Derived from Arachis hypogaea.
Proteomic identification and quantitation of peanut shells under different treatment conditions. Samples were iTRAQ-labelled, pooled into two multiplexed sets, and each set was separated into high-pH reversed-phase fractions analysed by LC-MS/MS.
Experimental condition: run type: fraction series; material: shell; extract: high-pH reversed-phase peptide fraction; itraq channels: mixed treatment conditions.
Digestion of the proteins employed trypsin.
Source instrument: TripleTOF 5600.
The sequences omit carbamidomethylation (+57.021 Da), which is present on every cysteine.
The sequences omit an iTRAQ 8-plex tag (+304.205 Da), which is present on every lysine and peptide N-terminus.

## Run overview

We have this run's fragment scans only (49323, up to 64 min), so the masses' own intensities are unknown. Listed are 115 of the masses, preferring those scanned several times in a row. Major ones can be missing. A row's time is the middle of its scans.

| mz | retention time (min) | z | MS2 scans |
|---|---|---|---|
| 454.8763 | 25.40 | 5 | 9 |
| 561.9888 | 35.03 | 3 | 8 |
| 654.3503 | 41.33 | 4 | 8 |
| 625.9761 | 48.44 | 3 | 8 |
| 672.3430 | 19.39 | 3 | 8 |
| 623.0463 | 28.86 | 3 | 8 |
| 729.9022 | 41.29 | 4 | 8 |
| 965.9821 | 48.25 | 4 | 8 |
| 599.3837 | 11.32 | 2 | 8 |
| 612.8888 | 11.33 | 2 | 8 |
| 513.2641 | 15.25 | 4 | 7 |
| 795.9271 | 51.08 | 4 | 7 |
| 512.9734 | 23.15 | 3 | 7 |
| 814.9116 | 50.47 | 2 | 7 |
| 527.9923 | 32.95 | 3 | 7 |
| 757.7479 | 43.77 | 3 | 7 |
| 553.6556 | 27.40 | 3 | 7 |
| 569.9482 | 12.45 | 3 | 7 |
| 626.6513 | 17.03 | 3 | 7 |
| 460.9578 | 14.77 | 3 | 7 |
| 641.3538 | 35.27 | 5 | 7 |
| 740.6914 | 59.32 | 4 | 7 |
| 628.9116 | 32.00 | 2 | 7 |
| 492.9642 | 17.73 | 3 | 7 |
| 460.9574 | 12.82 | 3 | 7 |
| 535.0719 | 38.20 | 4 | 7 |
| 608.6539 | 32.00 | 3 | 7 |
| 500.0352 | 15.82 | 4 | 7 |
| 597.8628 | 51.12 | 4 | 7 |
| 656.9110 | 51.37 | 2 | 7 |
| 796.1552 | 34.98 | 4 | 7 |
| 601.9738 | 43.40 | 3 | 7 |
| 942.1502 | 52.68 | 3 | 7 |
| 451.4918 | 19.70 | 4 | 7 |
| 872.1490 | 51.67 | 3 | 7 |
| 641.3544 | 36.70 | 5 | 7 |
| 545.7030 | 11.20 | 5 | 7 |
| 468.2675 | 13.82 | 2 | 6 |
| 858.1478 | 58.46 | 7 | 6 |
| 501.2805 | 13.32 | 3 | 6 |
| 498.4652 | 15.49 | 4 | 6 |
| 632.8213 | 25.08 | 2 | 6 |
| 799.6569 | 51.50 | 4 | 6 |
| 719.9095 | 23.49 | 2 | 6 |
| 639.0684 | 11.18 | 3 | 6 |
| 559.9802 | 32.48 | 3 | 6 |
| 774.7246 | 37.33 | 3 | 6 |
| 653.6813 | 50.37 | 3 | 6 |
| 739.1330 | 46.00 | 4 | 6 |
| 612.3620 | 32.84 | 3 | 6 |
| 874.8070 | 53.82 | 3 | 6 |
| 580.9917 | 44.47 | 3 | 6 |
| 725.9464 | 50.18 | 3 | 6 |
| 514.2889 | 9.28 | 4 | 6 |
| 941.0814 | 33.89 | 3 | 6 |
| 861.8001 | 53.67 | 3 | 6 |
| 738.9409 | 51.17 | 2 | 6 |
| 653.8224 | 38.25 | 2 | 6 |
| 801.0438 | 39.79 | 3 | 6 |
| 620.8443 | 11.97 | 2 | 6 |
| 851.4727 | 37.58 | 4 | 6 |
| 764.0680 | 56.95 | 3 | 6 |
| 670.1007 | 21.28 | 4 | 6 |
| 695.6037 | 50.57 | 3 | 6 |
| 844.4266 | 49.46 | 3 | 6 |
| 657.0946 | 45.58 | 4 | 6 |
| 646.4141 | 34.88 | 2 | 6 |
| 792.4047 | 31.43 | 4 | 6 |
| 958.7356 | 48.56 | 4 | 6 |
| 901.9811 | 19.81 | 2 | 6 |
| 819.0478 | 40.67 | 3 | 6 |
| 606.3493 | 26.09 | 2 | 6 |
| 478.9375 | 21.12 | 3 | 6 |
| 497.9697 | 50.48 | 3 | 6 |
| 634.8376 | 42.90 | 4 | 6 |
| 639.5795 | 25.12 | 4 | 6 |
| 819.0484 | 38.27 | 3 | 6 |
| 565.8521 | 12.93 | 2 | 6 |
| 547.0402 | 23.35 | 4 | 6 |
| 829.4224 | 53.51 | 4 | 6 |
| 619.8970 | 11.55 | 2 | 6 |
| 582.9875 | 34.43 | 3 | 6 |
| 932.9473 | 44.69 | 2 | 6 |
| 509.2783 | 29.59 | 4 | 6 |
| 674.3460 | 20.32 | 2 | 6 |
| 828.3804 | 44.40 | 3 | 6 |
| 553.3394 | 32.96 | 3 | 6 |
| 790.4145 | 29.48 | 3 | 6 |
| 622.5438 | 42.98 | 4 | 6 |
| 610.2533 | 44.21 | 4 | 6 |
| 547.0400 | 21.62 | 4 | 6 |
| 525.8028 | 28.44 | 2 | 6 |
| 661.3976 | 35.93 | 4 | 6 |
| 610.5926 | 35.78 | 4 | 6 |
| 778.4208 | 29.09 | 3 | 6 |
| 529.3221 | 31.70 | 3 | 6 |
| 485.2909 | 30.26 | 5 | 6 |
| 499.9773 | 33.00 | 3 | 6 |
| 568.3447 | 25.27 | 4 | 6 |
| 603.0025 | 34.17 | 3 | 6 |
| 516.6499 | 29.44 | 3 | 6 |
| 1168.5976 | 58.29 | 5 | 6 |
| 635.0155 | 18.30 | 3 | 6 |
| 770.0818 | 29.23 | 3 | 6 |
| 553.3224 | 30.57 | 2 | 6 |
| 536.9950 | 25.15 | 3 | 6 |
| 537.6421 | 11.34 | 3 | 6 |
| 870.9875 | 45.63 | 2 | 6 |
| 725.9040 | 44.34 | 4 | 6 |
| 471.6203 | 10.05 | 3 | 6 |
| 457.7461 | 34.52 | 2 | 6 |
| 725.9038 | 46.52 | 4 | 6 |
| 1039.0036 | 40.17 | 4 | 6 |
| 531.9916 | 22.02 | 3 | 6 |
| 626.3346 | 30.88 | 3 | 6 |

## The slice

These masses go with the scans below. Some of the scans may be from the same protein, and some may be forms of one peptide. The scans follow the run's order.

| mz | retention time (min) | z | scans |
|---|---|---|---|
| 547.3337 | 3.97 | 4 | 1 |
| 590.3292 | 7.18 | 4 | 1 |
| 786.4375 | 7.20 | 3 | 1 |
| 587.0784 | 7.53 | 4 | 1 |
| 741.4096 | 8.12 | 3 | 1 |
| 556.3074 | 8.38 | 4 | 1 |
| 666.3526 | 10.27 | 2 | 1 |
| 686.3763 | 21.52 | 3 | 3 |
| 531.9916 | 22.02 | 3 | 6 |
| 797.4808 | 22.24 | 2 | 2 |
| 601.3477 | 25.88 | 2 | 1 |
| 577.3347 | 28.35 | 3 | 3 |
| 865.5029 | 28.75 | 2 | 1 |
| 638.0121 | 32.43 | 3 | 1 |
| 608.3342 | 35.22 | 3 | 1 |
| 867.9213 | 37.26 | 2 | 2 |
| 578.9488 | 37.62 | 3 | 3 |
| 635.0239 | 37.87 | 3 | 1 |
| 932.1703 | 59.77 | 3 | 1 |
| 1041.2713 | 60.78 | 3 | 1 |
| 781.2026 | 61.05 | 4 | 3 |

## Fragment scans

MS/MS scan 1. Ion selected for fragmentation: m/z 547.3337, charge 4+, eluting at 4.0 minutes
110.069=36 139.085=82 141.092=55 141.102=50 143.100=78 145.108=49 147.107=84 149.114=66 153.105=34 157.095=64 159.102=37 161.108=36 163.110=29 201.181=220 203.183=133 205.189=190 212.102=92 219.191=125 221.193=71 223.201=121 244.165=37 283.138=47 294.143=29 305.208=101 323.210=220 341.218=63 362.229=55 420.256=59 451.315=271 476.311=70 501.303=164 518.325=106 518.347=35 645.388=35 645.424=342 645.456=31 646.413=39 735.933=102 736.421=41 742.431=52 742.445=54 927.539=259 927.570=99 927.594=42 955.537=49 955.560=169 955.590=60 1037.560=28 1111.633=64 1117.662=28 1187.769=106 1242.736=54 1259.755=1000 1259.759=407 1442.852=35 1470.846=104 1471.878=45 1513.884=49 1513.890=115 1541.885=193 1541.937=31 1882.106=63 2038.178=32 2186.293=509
Best match: GRPPKDPNAPPK [90%]
Protein: HMG-Y-related protein A (Ahy_A07g032173, A0A445C661)
Fragment assignments:
* 2186.293 = prec
* 1259.759 = b6
* 645.424 = y3
* 451.315 = y1
* 323.210 = y3^2+
* 1541.885 = b9
* 501.303 = b2-NH3
* 1513.890 = a9
* 518.325 = b2
* 1470.846 = b8
* 735.933 = b8^2+
* 305.208 = intact tag
* 927.570 = y6
* 362.229 = b1
* 1242.736 = b6-NH3
* 742.431 = internal-PPKD
* 283.138 = internal-PNA
* 1442.852 = a8

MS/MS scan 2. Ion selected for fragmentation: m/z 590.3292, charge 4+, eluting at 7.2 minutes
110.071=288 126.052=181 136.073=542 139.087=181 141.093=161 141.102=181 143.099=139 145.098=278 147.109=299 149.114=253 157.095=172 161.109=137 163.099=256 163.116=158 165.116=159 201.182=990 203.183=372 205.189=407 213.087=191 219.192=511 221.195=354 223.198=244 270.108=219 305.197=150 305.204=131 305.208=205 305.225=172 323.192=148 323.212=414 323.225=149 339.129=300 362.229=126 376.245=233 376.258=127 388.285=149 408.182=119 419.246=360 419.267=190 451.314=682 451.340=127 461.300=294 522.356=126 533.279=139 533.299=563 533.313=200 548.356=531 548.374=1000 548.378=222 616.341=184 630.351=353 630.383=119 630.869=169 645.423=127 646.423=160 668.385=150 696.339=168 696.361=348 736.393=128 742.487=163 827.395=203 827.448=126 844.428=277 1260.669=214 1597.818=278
Best match: NNYMKPDGSPPPK selected as M+1 [99%]
Protein: HMG-Y-related protein A (Ahy_A07g032173, A0A445C661)
Fragment assignments:
* 548.374 = y2
* 451.314 = y1
* 533.299 = b2
* 323.212 = y3^2+
* 630.351 = b5^2+
* 696.361 = b3
* 1597.818 = b9-H2O
* 270.108 = internal-PDG
* 827.395 = b4
* 742.487 = y4
* 646.423 = y3 isotope
* 736.393 = b7^2+
* 645.423 = y3

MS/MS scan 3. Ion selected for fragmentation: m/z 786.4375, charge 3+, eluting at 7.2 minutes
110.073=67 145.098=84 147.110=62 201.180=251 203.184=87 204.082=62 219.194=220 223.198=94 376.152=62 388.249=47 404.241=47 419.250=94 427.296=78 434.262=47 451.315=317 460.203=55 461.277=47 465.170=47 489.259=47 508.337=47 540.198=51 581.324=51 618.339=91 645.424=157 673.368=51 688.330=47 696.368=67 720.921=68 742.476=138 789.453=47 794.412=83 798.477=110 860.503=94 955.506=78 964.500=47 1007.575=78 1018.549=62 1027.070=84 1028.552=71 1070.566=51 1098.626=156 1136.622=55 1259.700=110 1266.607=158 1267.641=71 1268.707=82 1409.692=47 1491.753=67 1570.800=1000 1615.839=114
Best match: NNYMKPDGSPPPK [99%]
Protein: HMG-Y-related protein A (Ahy_A07g032173, A0A445C661)
Fragment assignments:
* 451.315 = y1
* 645.424 = y3
* 1098.626 = y8
* 742.476 = y4
* 1615.839 = b9
* 1259.700 = b5
* 419.250 = b1
* 696.368 = b3

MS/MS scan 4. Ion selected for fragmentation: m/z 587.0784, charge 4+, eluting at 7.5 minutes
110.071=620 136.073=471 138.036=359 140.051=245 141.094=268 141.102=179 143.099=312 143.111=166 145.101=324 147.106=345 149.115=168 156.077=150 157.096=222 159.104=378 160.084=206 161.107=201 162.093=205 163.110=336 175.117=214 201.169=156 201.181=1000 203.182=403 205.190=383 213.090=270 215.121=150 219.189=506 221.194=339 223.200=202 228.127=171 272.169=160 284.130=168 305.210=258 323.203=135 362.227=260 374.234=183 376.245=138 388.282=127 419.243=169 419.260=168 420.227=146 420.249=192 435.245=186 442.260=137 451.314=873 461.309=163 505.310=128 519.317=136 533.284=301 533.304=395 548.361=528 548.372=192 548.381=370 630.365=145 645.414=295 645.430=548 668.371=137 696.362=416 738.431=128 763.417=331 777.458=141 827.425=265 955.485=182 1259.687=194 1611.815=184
Best match: NNYMKPDASAPPK [99%]
Protein: a variant or close relative of HMG-Y-related protein A (Ahy_A07g032173, A0A445C661)
Fragment assignments:
* 451.314 = y1
* 645.430 = y3
* 136.073 = imm(Y)
* 696.362 = b3
* 533.304 = b2
* 763.417 = b8-NH3^2+
* 1259.687 = b5
* 548.372 = y2
* 1611.815 = b9-H2O
* 419.260 = b1
* 630.365 = b5^2+
* 668.371 = a3
* 505.310 = a2

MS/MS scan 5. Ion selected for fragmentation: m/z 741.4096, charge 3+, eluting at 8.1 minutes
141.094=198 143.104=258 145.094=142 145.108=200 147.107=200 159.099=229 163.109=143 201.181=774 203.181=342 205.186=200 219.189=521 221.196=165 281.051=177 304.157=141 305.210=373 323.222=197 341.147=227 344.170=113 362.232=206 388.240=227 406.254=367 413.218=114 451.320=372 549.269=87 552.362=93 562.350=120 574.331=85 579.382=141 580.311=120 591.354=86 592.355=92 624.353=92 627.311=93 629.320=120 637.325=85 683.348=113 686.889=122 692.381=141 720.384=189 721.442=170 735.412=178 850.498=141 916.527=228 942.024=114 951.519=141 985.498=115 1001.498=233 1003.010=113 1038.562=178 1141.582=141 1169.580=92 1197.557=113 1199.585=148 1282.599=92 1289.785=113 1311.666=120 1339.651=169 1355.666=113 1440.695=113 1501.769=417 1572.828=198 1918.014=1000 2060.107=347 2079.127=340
Best match: TWQGRPENVEAAQK [99%]
Protein: Fructose-bisphosphate aldolase (Ahy_B09g099913, A0A444XV97)
Fragment assignments:
* 1501.769 = b10
* 305.210 = intact tag
* 451.320 = y1
* 406.254 = b1
* 341.147 = internal-PEN
* 1572.828 = b11
* 720.384 = b3
* 735.412 = prec-H2O^3+
* 721.442 = y4
* 850.498 = y5
* 579.382 = y2
* 562.350 = y2-NH3
* 580.311 = b7^2+
* 574.331 = b2-H2O
* 637.325 = b8^2+

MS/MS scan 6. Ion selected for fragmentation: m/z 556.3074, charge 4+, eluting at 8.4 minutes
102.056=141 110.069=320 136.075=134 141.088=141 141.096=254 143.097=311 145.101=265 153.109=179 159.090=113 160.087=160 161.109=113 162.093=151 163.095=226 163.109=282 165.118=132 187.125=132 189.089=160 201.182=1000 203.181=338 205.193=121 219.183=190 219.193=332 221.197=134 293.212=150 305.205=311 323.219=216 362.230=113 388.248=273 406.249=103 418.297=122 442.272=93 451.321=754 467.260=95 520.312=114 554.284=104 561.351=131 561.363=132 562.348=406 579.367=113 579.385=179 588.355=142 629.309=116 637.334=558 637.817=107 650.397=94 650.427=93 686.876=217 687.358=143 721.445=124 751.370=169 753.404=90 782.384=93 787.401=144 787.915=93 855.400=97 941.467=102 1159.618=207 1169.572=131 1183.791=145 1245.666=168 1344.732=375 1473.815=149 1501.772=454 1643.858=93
The same neutral mass as scan 5, in a different charge state and at about the same time. Shared peaks include scan 5's b8^2+, b10, y1, y2 and y4.
Best match: TWQGRPENVEAAQK [99%]
Protein: Fructose-bisphosphate aldolase (Ahy_B09g099913, A0A444XV97)
Fragment assignments:
* 451.321 = y1
* 637.334 = b8^2+
* 1501.772 = b10
* 562.348 = y2-NH3
* 686.876 = b9^2+
* 1159.618 = b7
* 579.385 = y2
* 102.056 = imm(E)
* 561.363 = y2-H2O
* 721.445 = y4
* 159.090 = imm(W)
* 467.260 = b5^2+
* 1643.858 = b12

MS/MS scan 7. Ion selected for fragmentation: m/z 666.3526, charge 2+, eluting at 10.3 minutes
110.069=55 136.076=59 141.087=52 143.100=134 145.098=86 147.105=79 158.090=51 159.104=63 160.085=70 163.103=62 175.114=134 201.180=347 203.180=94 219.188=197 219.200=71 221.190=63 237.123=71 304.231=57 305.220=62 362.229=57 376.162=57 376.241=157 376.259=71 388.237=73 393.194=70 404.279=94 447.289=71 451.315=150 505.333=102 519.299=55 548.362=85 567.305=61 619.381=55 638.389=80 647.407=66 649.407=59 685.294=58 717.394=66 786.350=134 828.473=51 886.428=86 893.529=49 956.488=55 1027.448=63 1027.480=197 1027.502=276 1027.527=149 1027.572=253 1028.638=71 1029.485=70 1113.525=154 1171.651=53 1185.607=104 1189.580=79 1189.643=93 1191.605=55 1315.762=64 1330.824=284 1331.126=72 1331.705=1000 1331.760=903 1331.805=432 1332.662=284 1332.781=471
Best match: AAVTYEMSR [90%]
Protein: Protein TRIGALACTOSYLDIACYLGLYCEROL 4, chloroplastic (Ahy_A09g045325, A0A445BM58)
Fragment assignments:
* 1331.705 = prec
* 786.350 = y6
* 447.289 = b2
* 393.194 = y3
* 647.407 = b4
* 136.076 = imm(Y)

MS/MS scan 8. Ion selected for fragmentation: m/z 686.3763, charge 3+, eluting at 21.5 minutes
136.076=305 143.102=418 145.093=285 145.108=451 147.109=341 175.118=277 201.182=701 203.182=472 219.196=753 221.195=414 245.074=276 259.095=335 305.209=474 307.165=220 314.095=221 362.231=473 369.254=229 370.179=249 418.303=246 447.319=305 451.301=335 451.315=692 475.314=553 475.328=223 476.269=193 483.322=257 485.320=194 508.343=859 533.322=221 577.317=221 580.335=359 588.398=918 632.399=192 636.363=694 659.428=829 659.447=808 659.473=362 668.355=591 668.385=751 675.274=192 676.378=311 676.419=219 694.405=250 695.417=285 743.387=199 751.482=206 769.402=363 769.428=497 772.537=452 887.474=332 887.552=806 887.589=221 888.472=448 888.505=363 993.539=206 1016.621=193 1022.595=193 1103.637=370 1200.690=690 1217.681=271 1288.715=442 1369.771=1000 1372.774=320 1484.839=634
Best match: GILAIDESNATCGK [99%]
Protein: Fructose-bisphosphate aldolase (Ahy_B09g099913, A0A444XV97)
Fragment assignments:
* 588.398 = b3
* 508.343 = y2
* 659.447 = b4
* 887.552 = b6
* 668.385 = y3
* 451.315 = y1
* 475.314 = b2
* 769.428 = y4
* 362.231 = b1
* 772.537 = b5
* 1288.715 = b10
* 1103.637 = b8
* 447.319 = a2
* 1217.681 = b9

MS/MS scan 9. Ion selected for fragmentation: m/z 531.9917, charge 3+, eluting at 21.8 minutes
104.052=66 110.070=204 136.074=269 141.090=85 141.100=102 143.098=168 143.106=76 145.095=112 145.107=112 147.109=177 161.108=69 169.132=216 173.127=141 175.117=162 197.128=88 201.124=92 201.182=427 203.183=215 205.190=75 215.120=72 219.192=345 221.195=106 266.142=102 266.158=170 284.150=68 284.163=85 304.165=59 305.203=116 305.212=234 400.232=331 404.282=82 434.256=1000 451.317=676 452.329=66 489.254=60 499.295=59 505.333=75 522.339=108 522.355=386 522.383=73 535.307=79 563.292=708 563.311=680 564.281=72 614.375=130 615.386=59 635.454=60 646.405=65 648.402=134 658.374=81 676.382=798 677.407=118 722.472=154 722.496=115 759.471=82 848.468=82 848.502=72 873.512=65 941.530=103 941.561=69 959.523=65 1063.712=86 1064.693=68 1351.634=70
Best match: EELPVSLAK [99%]
Protein: Probable 6-phosphogluconolactonase (Ahy_B09g098674, A0A444XRV6)
Fragment assignments:
* 434.256 = b1
* 676.382 = b3
* 563.292 = b2
* 451.317 = y1
* 522.355 = y2
* 305.212 = intact tag
* 722.472 = y4
* 941.530 = b6-H2O
* 284.163 = internal-PVS
* 658.374 = b3-H2O
* 535.307 = a2
* 505.333 = y2-NH3
* 959.523 = b6

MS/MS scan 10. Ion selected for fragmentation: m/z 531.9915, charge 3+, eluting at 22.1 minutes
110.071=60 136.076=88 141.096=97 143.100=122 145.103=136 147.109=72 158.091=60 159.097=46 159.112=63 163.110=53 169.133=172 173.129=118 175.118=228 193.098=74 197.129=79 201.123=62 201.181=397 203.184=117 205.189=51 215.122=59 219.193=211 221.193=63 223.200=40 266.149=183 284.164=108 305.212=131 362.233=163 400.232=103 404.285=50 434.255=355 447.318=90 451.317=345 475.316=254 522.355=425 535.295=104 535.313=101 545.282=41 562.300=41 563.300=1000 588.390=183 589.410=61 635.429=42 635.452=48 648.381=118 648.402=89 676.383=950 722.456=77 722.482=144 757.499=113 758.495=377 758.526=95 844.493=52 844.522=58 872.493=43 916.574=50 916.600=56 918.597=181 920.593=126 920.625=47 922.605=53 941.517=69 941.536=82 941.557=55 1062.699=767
The same precursor as scan 9 and at about the same time. Recurring here: scan 9's b1, b2, b3, y1, y2 and y4.
Best match: EELPVSLAK [99%]
Protein: Probable 6-phosphogluconolactonase (Ahy_B09g098674, A0A444XRV6)
Fragment assignments:
* 563.300 = b2
* 676.383 = b3
* 522.355 = y2
* 434.255 = b1
* 451.317 = y1
* 918.597 = y6
* 722.482 = y4
* 305.212 = intact tag
* 648.381 = a3
* 535.295 = a2
* 941.517 = b6-H2O
* 872.493 = b5
* 635.429 = y3
* 545.282 = b2-H2O

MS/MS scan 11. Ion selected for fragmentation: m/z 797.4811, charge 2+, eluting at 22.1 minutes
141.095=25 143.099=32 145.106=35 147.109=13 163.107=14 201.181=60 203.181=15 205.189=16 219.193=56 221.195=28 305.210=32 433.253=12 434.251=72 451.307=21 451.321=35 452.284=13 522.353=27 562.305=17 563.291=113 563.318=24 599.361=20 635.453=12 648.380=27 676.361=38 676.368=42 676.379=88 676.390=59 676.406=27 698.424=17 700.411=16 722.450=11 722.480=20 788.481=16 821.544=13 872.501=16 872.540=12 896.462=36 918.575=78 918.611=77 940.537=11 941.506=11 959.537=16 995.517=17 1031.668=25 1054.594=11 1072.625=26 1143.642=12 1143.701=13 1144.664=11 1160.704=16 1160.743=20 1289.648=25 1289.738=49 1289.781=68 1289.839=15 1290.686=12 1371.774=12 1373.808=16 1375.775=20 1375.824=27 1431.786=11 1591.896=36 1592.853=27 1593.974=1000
The same neutral mass as scan 10, at another charge and at about the same time. Recurring here: that scan's b1, b2, b3, b5, y1, y2 and y4.
Best match: EELPVSLAK [99%]
Protein: Probable 6-phosphogluconolactonase (Ahy_B09g098674, A0A444XRV6)
Fragment assignments:
* 563.291 = b2
* 676.379 = b3
* 918.575 = y6
* 434.251 = b1
* 451.321 = y1
* 305.210 = intact tag
* 522.353 = y2
* 648.380 = a3
* 1072.625 = b7
* 1031.668 = y7
* 722.480 = y4
* 1160.704 = y8
* 872.501 = b5
* 959.537 = b6
* 788.481 = prec-H2O^2+
* 1143.701 = y8-NH3
* 821.544 = y5
* 1143.642 = b8
* 941.506 = b6-H2O
* 1054.594 = b7-H2O

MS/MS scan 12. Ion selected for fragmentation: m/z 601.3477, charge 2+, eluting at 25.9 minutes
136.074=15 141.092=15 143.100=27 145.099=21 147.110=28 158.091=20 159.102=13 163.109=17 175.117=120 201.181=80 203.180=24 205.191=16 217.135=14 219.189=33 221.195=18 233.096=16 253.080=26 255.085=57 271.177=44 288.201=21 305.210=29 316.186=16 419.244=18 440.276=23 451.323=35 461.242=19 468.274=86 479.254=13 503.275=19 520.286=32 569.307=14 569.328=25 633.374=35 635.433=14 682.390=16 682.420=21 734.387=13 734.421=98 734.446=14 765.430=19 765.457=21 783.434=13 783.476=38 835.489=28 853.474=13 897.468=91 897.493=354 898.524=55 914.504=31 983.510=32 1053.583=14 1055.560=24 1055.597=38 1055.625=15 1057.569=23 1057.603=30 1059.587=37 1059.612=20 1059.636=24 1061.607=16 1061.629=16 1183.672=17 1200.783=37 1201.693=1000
Best match: YTLTMLR [99%]
Protein: Fructose-bisphosphate aldolase (Ahy_B09g099913, A0A444XV97)
Fragment assignments:
* 1201.693 = prec
* 175.117 = y1
* 734.421 = y6
* 468.274 = b1
* 271.177 = y2-NH3
* 633.374 = y5
* 520.286 = y4
* 914.504 = b5
* 305.210 = intact tag
* 569.328 = b2
* 440.276 = a1
* 288.201 = y2
* 765.457 = b4-H2O
* 682.420 = b3
* 158.091 = y1-NH3
* 503.275 = y4-NH3
* 419.244 = y3
* 136.074 = imm(Y)

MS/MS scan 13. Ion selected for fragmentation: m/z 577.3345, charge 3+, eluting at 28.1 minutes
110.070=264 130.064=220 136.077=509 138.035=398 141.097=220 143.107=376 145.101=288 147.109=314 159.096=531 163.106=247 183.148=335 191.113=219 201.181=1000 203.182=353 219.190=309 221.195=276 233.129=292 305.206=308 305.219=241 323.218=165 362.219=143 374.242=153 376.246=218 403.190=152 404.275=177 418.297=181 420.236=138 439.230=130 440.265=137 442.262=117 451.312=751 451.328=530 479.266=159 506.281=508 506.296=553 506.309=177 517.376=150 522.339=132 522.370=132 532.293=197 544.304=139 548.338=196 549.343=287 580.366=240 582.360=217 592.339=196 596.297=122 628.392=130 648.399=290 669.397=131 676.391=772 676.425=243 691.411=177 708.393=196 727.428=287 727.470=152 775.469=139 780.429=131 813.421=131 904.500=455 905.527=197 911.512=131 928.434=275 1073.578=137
Best match: SNAVVEVFEK [99%]
Protein: Probable 6-phosphogluconolactonase (Ahy_B09g098674, A0A444XRV6)
Fragment assignments:
* 676.391 = b4
* 451.312 = y1
* 506.281 = b2
* 904.500 = b6
* 648.399 = a4
* 727.428 = y3
* 580.366 = y2
* 775.469 = b5

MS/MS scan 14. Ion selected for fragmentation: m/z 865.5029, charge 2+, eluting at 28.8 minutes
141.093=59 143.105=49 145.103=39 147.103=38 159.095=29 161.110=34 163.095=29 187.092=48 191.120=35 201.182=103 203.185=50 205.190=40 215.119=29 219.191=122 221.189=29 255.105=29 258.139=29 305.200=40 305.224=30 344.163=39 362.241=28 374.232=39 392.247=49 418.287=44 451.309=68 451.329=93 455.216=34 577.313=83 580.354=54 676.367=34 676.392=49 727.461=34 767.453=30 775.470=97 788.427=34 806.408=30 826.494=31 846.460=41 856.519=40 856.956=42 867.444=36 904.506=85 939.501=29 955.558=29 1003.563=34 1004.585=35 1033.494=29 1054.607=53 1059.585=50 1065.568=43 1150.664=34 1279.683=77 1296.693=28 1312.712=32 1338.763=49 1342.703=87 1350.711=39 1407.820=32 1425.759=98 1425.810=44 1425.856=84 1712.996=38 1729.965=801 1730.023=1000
The same neutral mass as scan 13, in a different charge state. The peaks in common include scan 13's b4, b5, b6 and y2.
Best match: SNAVVEVFEK [99%]
Protein: Probable 6-phosphogluconolactonase (Ahy_B09g098674, A0A444XRV6)
Fragment assignments:
* 775.470 = b5
* 904.506 = b6
* 577.313 = b3
* 1279.683 = b9
* 580.354 = y2
* 1054.607 = y6
* 1338.763 = y9
* 392.247 = b1
* 676.392 = b4
* 1003.563 = b7
* 1150.664 = b8
* 826.494 = y4
* 955.558 = y5

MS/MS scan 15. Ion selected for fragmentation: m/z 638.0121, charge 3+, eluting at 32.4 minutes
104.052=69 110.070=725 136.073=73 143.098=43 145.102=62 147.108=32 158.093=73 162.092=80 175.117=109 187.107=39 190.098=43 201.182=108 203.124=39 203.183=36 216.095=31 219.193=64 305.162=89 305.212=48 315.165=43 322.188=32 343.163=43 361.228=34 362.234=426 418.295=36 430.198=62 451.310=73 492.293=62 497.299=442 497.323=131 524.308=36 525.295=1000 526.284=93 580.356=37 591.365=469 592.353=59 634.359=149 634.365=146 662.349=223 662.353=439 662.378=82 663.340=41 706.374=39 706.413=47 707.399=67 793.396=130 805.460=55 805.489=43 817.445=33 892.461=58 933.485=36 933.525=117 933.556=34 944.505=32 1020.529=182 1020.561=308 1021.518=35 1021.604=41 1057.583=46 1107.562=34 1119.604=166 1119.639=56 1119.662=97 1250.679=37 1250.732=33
Best match: GYHMVSGAVDVGLFR [99%]
Protein: HpcH/HpaI aldolase/citrate lyase domain-containing protein (Ahy_B10g106173, A0A444XA21)
Fragment assignments:
* 525.295 = b2
* 110.070 = imm(H)
* 591.365 = y5
* 497.299 = a2
* 662.353 = b3
* 362.234 = b1
* 1020.561 = y10
* 1119.604 = y11
* 634.359 = a3
* 793.396 = b4
* 933.525 = y9
* 175.117 = y1
* 305.162 = y2-NH3
* 136.073 = imm(Y)
* 158.093 = y1-NH3
* 104.052 = imm(M)
* 492.293 = y4
* 892.461 = b5
* 805.460 = y7
* 305.212 = intact tag
* 315.165 = internal-VSGA
* 343.163 = internal-GAVD
* 187.107 = internal-VS
* 1250.679 = y12
* 1107.562 = b8
* 322.188 = y2

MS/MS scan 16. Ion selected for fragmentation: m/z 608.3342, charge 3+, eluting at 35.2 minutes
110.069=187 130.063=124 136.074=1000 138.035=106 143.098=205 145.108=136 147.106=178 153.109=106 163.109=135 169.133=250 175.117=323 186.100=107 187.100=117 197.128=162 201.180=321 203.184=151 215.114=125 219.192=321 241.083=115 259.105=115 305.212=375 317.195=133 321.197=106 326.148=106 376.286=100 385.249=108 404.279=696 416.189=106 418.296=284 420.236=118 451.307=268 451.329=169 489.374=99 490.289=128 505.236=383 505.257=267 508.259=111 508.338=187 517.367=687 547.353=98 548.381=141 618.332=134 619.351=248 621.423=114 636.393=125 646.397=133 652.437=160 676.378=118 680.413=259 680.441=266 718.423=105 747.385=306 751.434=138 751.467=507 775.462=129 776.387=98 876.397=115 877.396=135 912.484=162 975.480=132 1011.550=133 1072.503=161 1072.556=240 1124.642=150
Best match: VLYAPVEEIGSEGR [99%]
Protein: K Homology domain-containing protein (Ahy_A07g037314, A0A445CID4)
Fragment assignments:
* 136.074 = imm(Y)
* 404.279 = b1
* 517.367 = b2
* 751.467 = b4
* 505.236 = y5
* 305.212 = intact tag
* 175.117 = y1
* 680.441 = b3
* 652.437 = a3
* 618.332 = y6
* 975.480 = y9
* 215.114 = y2-NH3
* 876.397 = y8
* 376.286 = a1
* 489.374 = a2

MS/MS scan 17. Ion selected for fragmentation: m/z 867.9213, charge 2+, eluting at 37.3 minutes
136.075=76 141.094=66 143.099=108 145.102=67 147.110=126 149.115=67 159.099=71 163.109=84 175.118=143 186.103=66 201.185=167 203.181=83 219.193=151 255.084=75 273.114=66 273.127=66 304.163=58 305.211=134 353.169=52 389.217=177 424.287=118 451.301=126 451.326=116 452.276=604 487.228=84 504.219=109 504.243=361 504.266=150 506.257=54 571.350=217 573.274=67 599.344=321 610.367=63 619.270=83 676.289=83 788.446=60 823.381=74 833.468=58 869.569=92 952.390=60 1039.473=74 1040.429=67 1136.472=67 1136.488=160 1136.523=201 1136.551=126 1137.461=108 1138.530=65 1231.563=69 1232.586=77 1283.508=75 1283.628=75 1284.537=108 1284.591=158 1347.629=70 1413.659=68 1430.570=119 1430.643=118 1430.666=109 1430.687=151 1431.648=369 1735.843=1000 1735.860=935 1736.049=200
Best match: FFPSEFGN(deam)DVDR [99%]
Protein: NmrA-like domain-containing protein (Ahy_A08g037518, A0A445BR63)
Fragment assignments:
* 452.276 = b1
* 504.243 = y4
* 599.344 = b2
* 571.350 = a2
* 389.217 = y3
* 1136.488 = y10
* 175.118 = y1
* 305.211 = intact tag
* 424.287 = a1
* 619.270 = y5
* 676.289 = y6
* 273.114 = y2-NH3
* 952.390 = y8

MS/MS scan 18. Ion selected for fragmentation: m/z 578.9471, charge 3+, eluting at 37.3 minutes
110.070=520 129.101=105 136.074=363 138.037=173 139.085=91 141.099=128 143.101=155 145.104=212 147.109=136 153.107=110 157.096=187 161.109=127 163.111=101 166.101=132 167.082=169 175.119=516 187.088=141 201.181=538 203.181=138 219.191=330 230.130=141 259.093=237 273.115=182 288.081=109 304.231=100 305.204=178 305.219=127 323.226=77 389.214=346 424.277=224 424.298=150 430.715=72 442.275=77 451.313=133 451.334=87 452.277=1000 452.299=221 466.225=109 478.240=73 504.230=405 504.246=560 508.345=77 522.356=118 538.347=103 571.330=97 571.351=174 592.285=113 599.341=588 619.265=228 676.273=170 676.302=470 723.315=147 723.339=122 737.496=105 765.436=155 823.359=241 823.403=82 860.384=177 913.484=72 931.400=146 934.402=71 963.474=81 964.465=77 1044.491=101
Same neutral mass as scan 17, at another charge and at about the same time. Recurring here: that scan's b1, b2, y1, y3, y4, y5 and y6.
Best match: FFPSEFGN(deam)DVDR [99%]
Protein: NmrA-like domain-containing protein (Ahy_A08g037518, A0A445BR63)
Fragment assignments:
* 452.277 = b1
* 599.341 = b2
* 504.246 = y4
* 175.119 = y1
* 676.302 = y6
* 389.214 = y3
* 823.359 = y7
* 619.265 = y5
* 273.115 = y2-NH3
* 571.351 = a2
* 765.436 = b4-H2O
* 288.081 = internal-GN(deam)D
* 934.402 = y8-H2O

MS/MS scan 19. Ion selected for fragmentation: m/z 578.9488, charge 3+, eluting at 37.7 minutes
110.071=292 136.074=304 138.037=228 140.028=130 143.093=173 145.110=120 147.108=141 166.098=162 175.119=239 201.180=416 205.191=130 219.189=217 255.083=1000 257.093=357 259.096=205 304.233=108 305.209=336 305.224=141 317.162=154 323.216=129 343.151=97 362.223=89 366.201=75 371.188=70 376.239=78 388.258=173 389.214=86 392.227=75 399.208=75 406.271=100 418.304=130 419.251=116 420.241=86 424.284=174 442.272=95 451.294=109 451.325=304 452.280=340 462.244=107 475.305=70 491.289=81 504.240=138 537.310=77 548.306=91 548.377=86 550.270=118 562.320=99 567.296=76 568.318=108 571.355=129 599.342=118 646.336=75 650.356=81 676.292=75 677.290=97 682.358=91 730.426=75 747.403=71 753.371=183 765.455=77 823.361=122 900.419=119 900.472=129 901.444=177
Same neutral mass as scan 17, in a different charge state and at about the same time. Shared peaks include that scan's b1, b2, y1, y3, y4 and y6.
Best match: FFPSEFGN(deam)DVDR [80%] / none of these [20%]
Protein: NmrA-like domain-containing protein (Ahy_A08g037518, A0A445BR63), if the peptide is right
Fragment assignments:
* 452.280 = b1
* 175.119 = y1
* 424.284 = a1
* 504.240 = y4
* 571.355 = a2
* 823.361 = y7
* 599.342 = b2
* 389.214 = y3
* 676.292 = y6

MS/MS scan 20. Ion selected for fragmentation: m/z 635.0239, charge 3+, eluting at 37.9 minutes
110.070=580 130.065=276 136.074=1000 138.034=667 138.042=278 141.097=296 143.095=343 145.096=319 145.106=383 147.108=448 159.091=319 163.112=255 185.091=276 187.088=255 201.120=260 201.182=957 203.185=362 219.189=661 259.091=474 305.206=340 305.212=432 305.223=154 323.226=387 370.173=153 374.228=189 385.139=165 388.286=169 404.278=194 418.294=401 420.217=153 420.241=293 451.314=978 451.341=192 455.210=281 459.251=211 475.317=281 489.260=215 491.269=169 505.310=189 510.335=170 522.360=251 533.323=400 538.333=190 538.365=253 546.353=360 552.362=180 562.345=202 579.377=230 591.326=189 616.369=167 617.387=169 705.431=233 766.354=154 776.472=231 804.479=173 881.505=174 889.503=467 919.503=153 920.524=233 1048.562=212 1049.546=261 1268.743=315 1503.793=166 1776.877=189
Best match: LESAVDEYIQK [99%]
Protein: Patatin (Ahy_B04g069419, A0A444ZCK0)
Fragment assignments:
* 136.074 = imm(Y)
* 451.314 = y1
* 305.212 = intact tag
* 418.294 = b1
* 579.377 = y2
* 1048.562 = b7
* 562.345 = y2-NH3
* 591.326 = y7-NH3^2+
* 804.479 = b5
* 616.369 = b3-H2O
* 919.503 = b6

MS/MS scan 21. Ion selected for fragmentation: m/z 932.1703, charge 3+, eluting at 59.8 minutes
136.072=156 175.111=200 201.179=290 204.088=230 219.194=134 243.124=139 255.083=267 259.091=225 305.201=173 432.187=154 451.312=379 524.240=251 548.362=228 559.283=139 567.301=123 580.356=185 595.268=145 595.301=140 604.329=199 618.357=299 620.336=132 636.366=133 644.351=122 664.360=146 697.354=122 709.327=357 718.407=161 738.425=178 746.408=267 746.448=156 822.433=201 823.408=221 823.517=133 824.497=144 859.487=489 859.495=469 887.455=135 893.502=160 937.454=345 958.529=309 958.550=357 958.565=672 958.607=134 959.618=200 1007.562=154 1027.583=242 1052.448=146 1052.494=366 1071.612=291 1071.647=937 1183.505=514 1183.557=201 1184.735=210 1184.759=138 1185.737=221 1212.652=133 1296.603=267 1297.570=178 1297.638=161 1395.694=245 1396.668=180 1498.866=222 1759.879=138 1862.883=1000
Best match: ANQQLVILSQVLMDDINAGYER [99%]
Protein: Protease Do-like PDZ domain-containing protein (Ahy_B05g074409, A0A444YYT5)
Fragment assignments:
* 1071.647 = b7
* 958.565 = b6
* 1183.505 = y10
* 859.495 = b5
* 709.327 = y6
* 937.454 = y8
* 618.357 = b3
* 1296.603 = y11
* 746.408 = b4
* 524.240 = y4
* 1498.866 = b11
* 1185.737 = b8 isotope
* 1184.735 = b8
* 1052.448 = y9

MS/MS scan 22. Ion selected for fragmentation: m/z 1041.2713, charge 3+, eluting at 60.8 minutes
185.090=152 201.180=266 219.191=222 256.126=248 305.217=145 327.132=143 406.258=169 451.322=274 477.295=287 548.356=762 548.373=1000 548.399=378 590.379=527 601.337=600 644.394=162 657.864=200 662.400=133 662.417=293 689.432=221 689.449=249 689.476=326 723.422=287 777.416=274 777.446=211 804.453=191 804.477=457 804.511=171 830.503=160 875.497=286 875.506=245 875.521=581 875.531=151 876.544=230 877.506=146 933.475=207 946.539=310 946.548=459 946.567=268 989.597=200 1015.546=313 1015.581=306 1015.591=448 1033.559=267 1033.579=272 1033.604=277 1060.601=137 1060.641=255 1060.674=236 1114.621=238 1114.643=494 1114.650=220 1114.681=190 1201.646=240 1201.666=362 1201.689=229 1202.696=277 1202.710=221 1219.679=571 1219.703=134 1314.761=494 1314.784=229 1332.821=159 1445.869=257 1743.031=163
Best match: TALVDAASVSLLLTTTEAAIVDNPK [99%]
Protein: Chaperonin CPN60-like 2 (Ahy_B09g095227, A0A444XD96)
Fragment assignments:
* 548.373 = y2
* 875.521 = b6
* 1219.679 = b10
* 590.379 = b3
* 1114.643 = b9-H2O
* 1314.761 = b11-H2O
* 946.548 = b7
* 804.477 = b5
* 1201.666 = b10-H2O
* 1015.581 = b8-H2O
* 662.417 = y3
* 477.295 = b2
* 451.322 = y1
* 1033.579 = b8
* 1445.869 = b12
* 1060.641 = y7
* 689.449 = b4
* 777.446 = y4
* 989.597 = y6
* 406.258 = b1
* 1743.031 = b15-H2O
* 327.132 = internal-DNP

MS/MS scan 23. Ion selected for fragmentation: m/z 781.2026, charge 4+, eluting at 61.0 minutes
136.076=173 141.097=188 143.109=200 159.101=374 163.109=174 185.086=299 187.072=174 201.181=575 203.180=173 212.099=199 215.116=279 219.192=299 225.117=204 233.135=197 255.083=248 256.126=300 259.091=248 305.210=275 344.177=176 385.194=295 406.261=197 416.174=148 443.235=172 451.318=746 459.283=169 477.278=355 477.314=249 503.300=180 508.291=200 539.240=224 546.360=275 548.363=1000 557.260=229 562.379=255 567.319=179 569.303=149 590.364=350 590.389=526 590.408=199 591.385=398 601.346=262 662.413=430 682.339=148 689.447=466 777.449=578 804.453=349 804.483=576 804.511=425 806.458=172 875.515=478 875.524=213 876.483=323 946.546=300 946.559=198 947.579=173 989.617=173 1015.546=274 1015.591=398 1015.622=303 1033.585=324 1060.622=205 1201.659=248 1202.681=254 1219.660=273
Same neutral mass as scan 22, at another charge and at about the same time. Shared peaks include that scan's b7, b8, b10, y1, y2, y3, y4 and y7.
Best match: TALVDAASVSLLLTTTEAAIVDNPK [99%]
Protein: Chaperonin CPN60-like 2 (Ahy_B09g095227, A0A444XD96)
Fragment assignments:
* 548.363 = y2
* 451.318 = y1
* 777.449 = y4
* 804.483 = b5
* 590.389 = b3
* 875.515 = b6
* 689.447 = b4
* 662.413 = y3
* 1015.591 = b8-H2O
* 1033.585 = b8
* 946.546 = b7
* 305.210 = intact tag
* 1219.660 = b10
* 562.379 = a3
* 1201.659 = b10-H2O
* 1060.622 = y7
* 406.261 = b1
* 459.283 = b2-H2O

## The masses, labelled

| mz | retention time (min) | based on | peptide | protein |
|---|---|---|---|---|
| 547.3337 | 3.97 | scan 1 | GRPPKDPNAPPK | HMG-Y-related protein A (A0A445C661) |
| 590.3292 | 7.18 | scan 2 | NNYMKPDGSPPPK selected as M+1 | HMG-Y-related protein A (A0A445C661) |
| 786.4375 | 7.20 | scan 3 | NNYMKPDGSPPPK | HMG-Y-related protein A (A0A445C661) |
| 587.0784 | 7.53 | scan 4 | NNYMKPDASAPPK | a variant or close relative of HMG-Y-related protein A (A0A445C661) |
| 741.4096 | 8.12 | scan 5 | TWQGRPENVEAAQK | Fructose-bisphosphate aldolase (A0A444XV97) |
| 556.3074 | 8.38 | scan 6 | TWQGRPENVEAAQK | Fructose-bisphosphate aldolase (A0A444XV97) |
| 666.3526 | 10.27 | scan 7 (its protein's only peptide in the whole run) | AAVTYEMSR | Protein TRIGALACTOSYLDIACYLGLYCEROL 4, chloroplastic (A0A445BM58) (rests on one peptide) |
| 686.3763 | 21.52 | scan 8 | GILAIDESNATCGK | Fructose-bisphosphate aldolase (A0A444XV97) |
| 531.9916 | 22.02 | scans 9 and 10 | EELPVSLAK | Probable 6-phosphogluconolactonase (A0A444XRV6) |
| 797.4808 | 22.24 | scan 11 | EELPVSLAK | Probable 6-phosphogluconolactonase (A0A444XRV6) |
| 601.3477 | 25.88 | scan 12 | YTLTMLR | Fructose-bisphosphate aldolase (A0A444XV97) |
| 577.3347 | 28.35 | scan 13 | SNAVVEVFEK | Probable 6-phosphogluconolactonase (A0A444XRV6) |
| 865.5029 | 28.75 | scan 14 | SNAVVEVFEK | Probable 6-phosphogluconolactonase (A0A444XRV6) |
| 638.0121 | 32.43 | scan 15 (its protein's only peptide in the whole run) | GYHMVSGAVDVGLFR | HpcH/HpaI aldolase/citrate lyase domain-containing protein (A0A444XA21) (rests on one peptide) |
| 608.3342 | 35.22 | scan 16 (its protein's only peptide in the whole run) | VLYAPVEEIGSEGR | K Homology domain-containing protein (A0A445CID4) (rests on one peptide) |
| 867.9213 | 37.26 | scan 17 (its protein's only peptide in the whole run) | FFPSEFGN(deam)DVDR | NmrA-like domain-containing protein (A0A445BR63) (rests on one peptide) |
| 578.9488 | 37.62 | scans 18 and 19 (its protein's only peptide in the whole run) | FFPSEFGN(deam)DVDR | NmrA-like domain-containing protein (A0A445BR63) (rests on one peptide) |
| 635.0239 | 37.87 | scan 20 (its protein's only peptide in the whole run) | LESAVDEYIQK | Patatin (A0A444ZCK0) (rests on one peptide) |
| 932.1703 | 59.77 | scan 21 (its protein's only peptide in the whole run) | ANQQLVILSQVLMDDINAGYER | Protease Do-like PDZ domain-containing protein (A0A444YYT5) (rests on one peptide) |
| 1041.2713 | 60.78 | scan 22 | TALVDAASVSLLLTTTEAAIVDNPK | Chaperonin CPN60-like 2 (A0A444XD96) |
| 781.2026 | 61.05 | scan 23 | TALVDAASVSLLLTTTEAAIVDNPK | Chaperonin CPN60-like 2 (A0A444XD96) |

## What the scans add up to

- Scans 1, 2, 3 and 4: 3 peptides of HMG-Y-related protein A (Ahy_A07g032173, A0A445C661) or of its close relatives.
- Scans 5, 6, 8 and 12: 3 peptides of Fructose-bisphosphate aldolase (Ahy_B09g099913, A0A444XV97). These scans cover residues 64-77, 285-291 and 344-357 of its 394 residues.
- Scans 9, 10, 11, 13 and 14: 2 peptides of Probable 6-phosphogluconolactonase (Ahy_B09g098674, A0A444XRV6). These scans cover residues 68-86 of its 315 residues.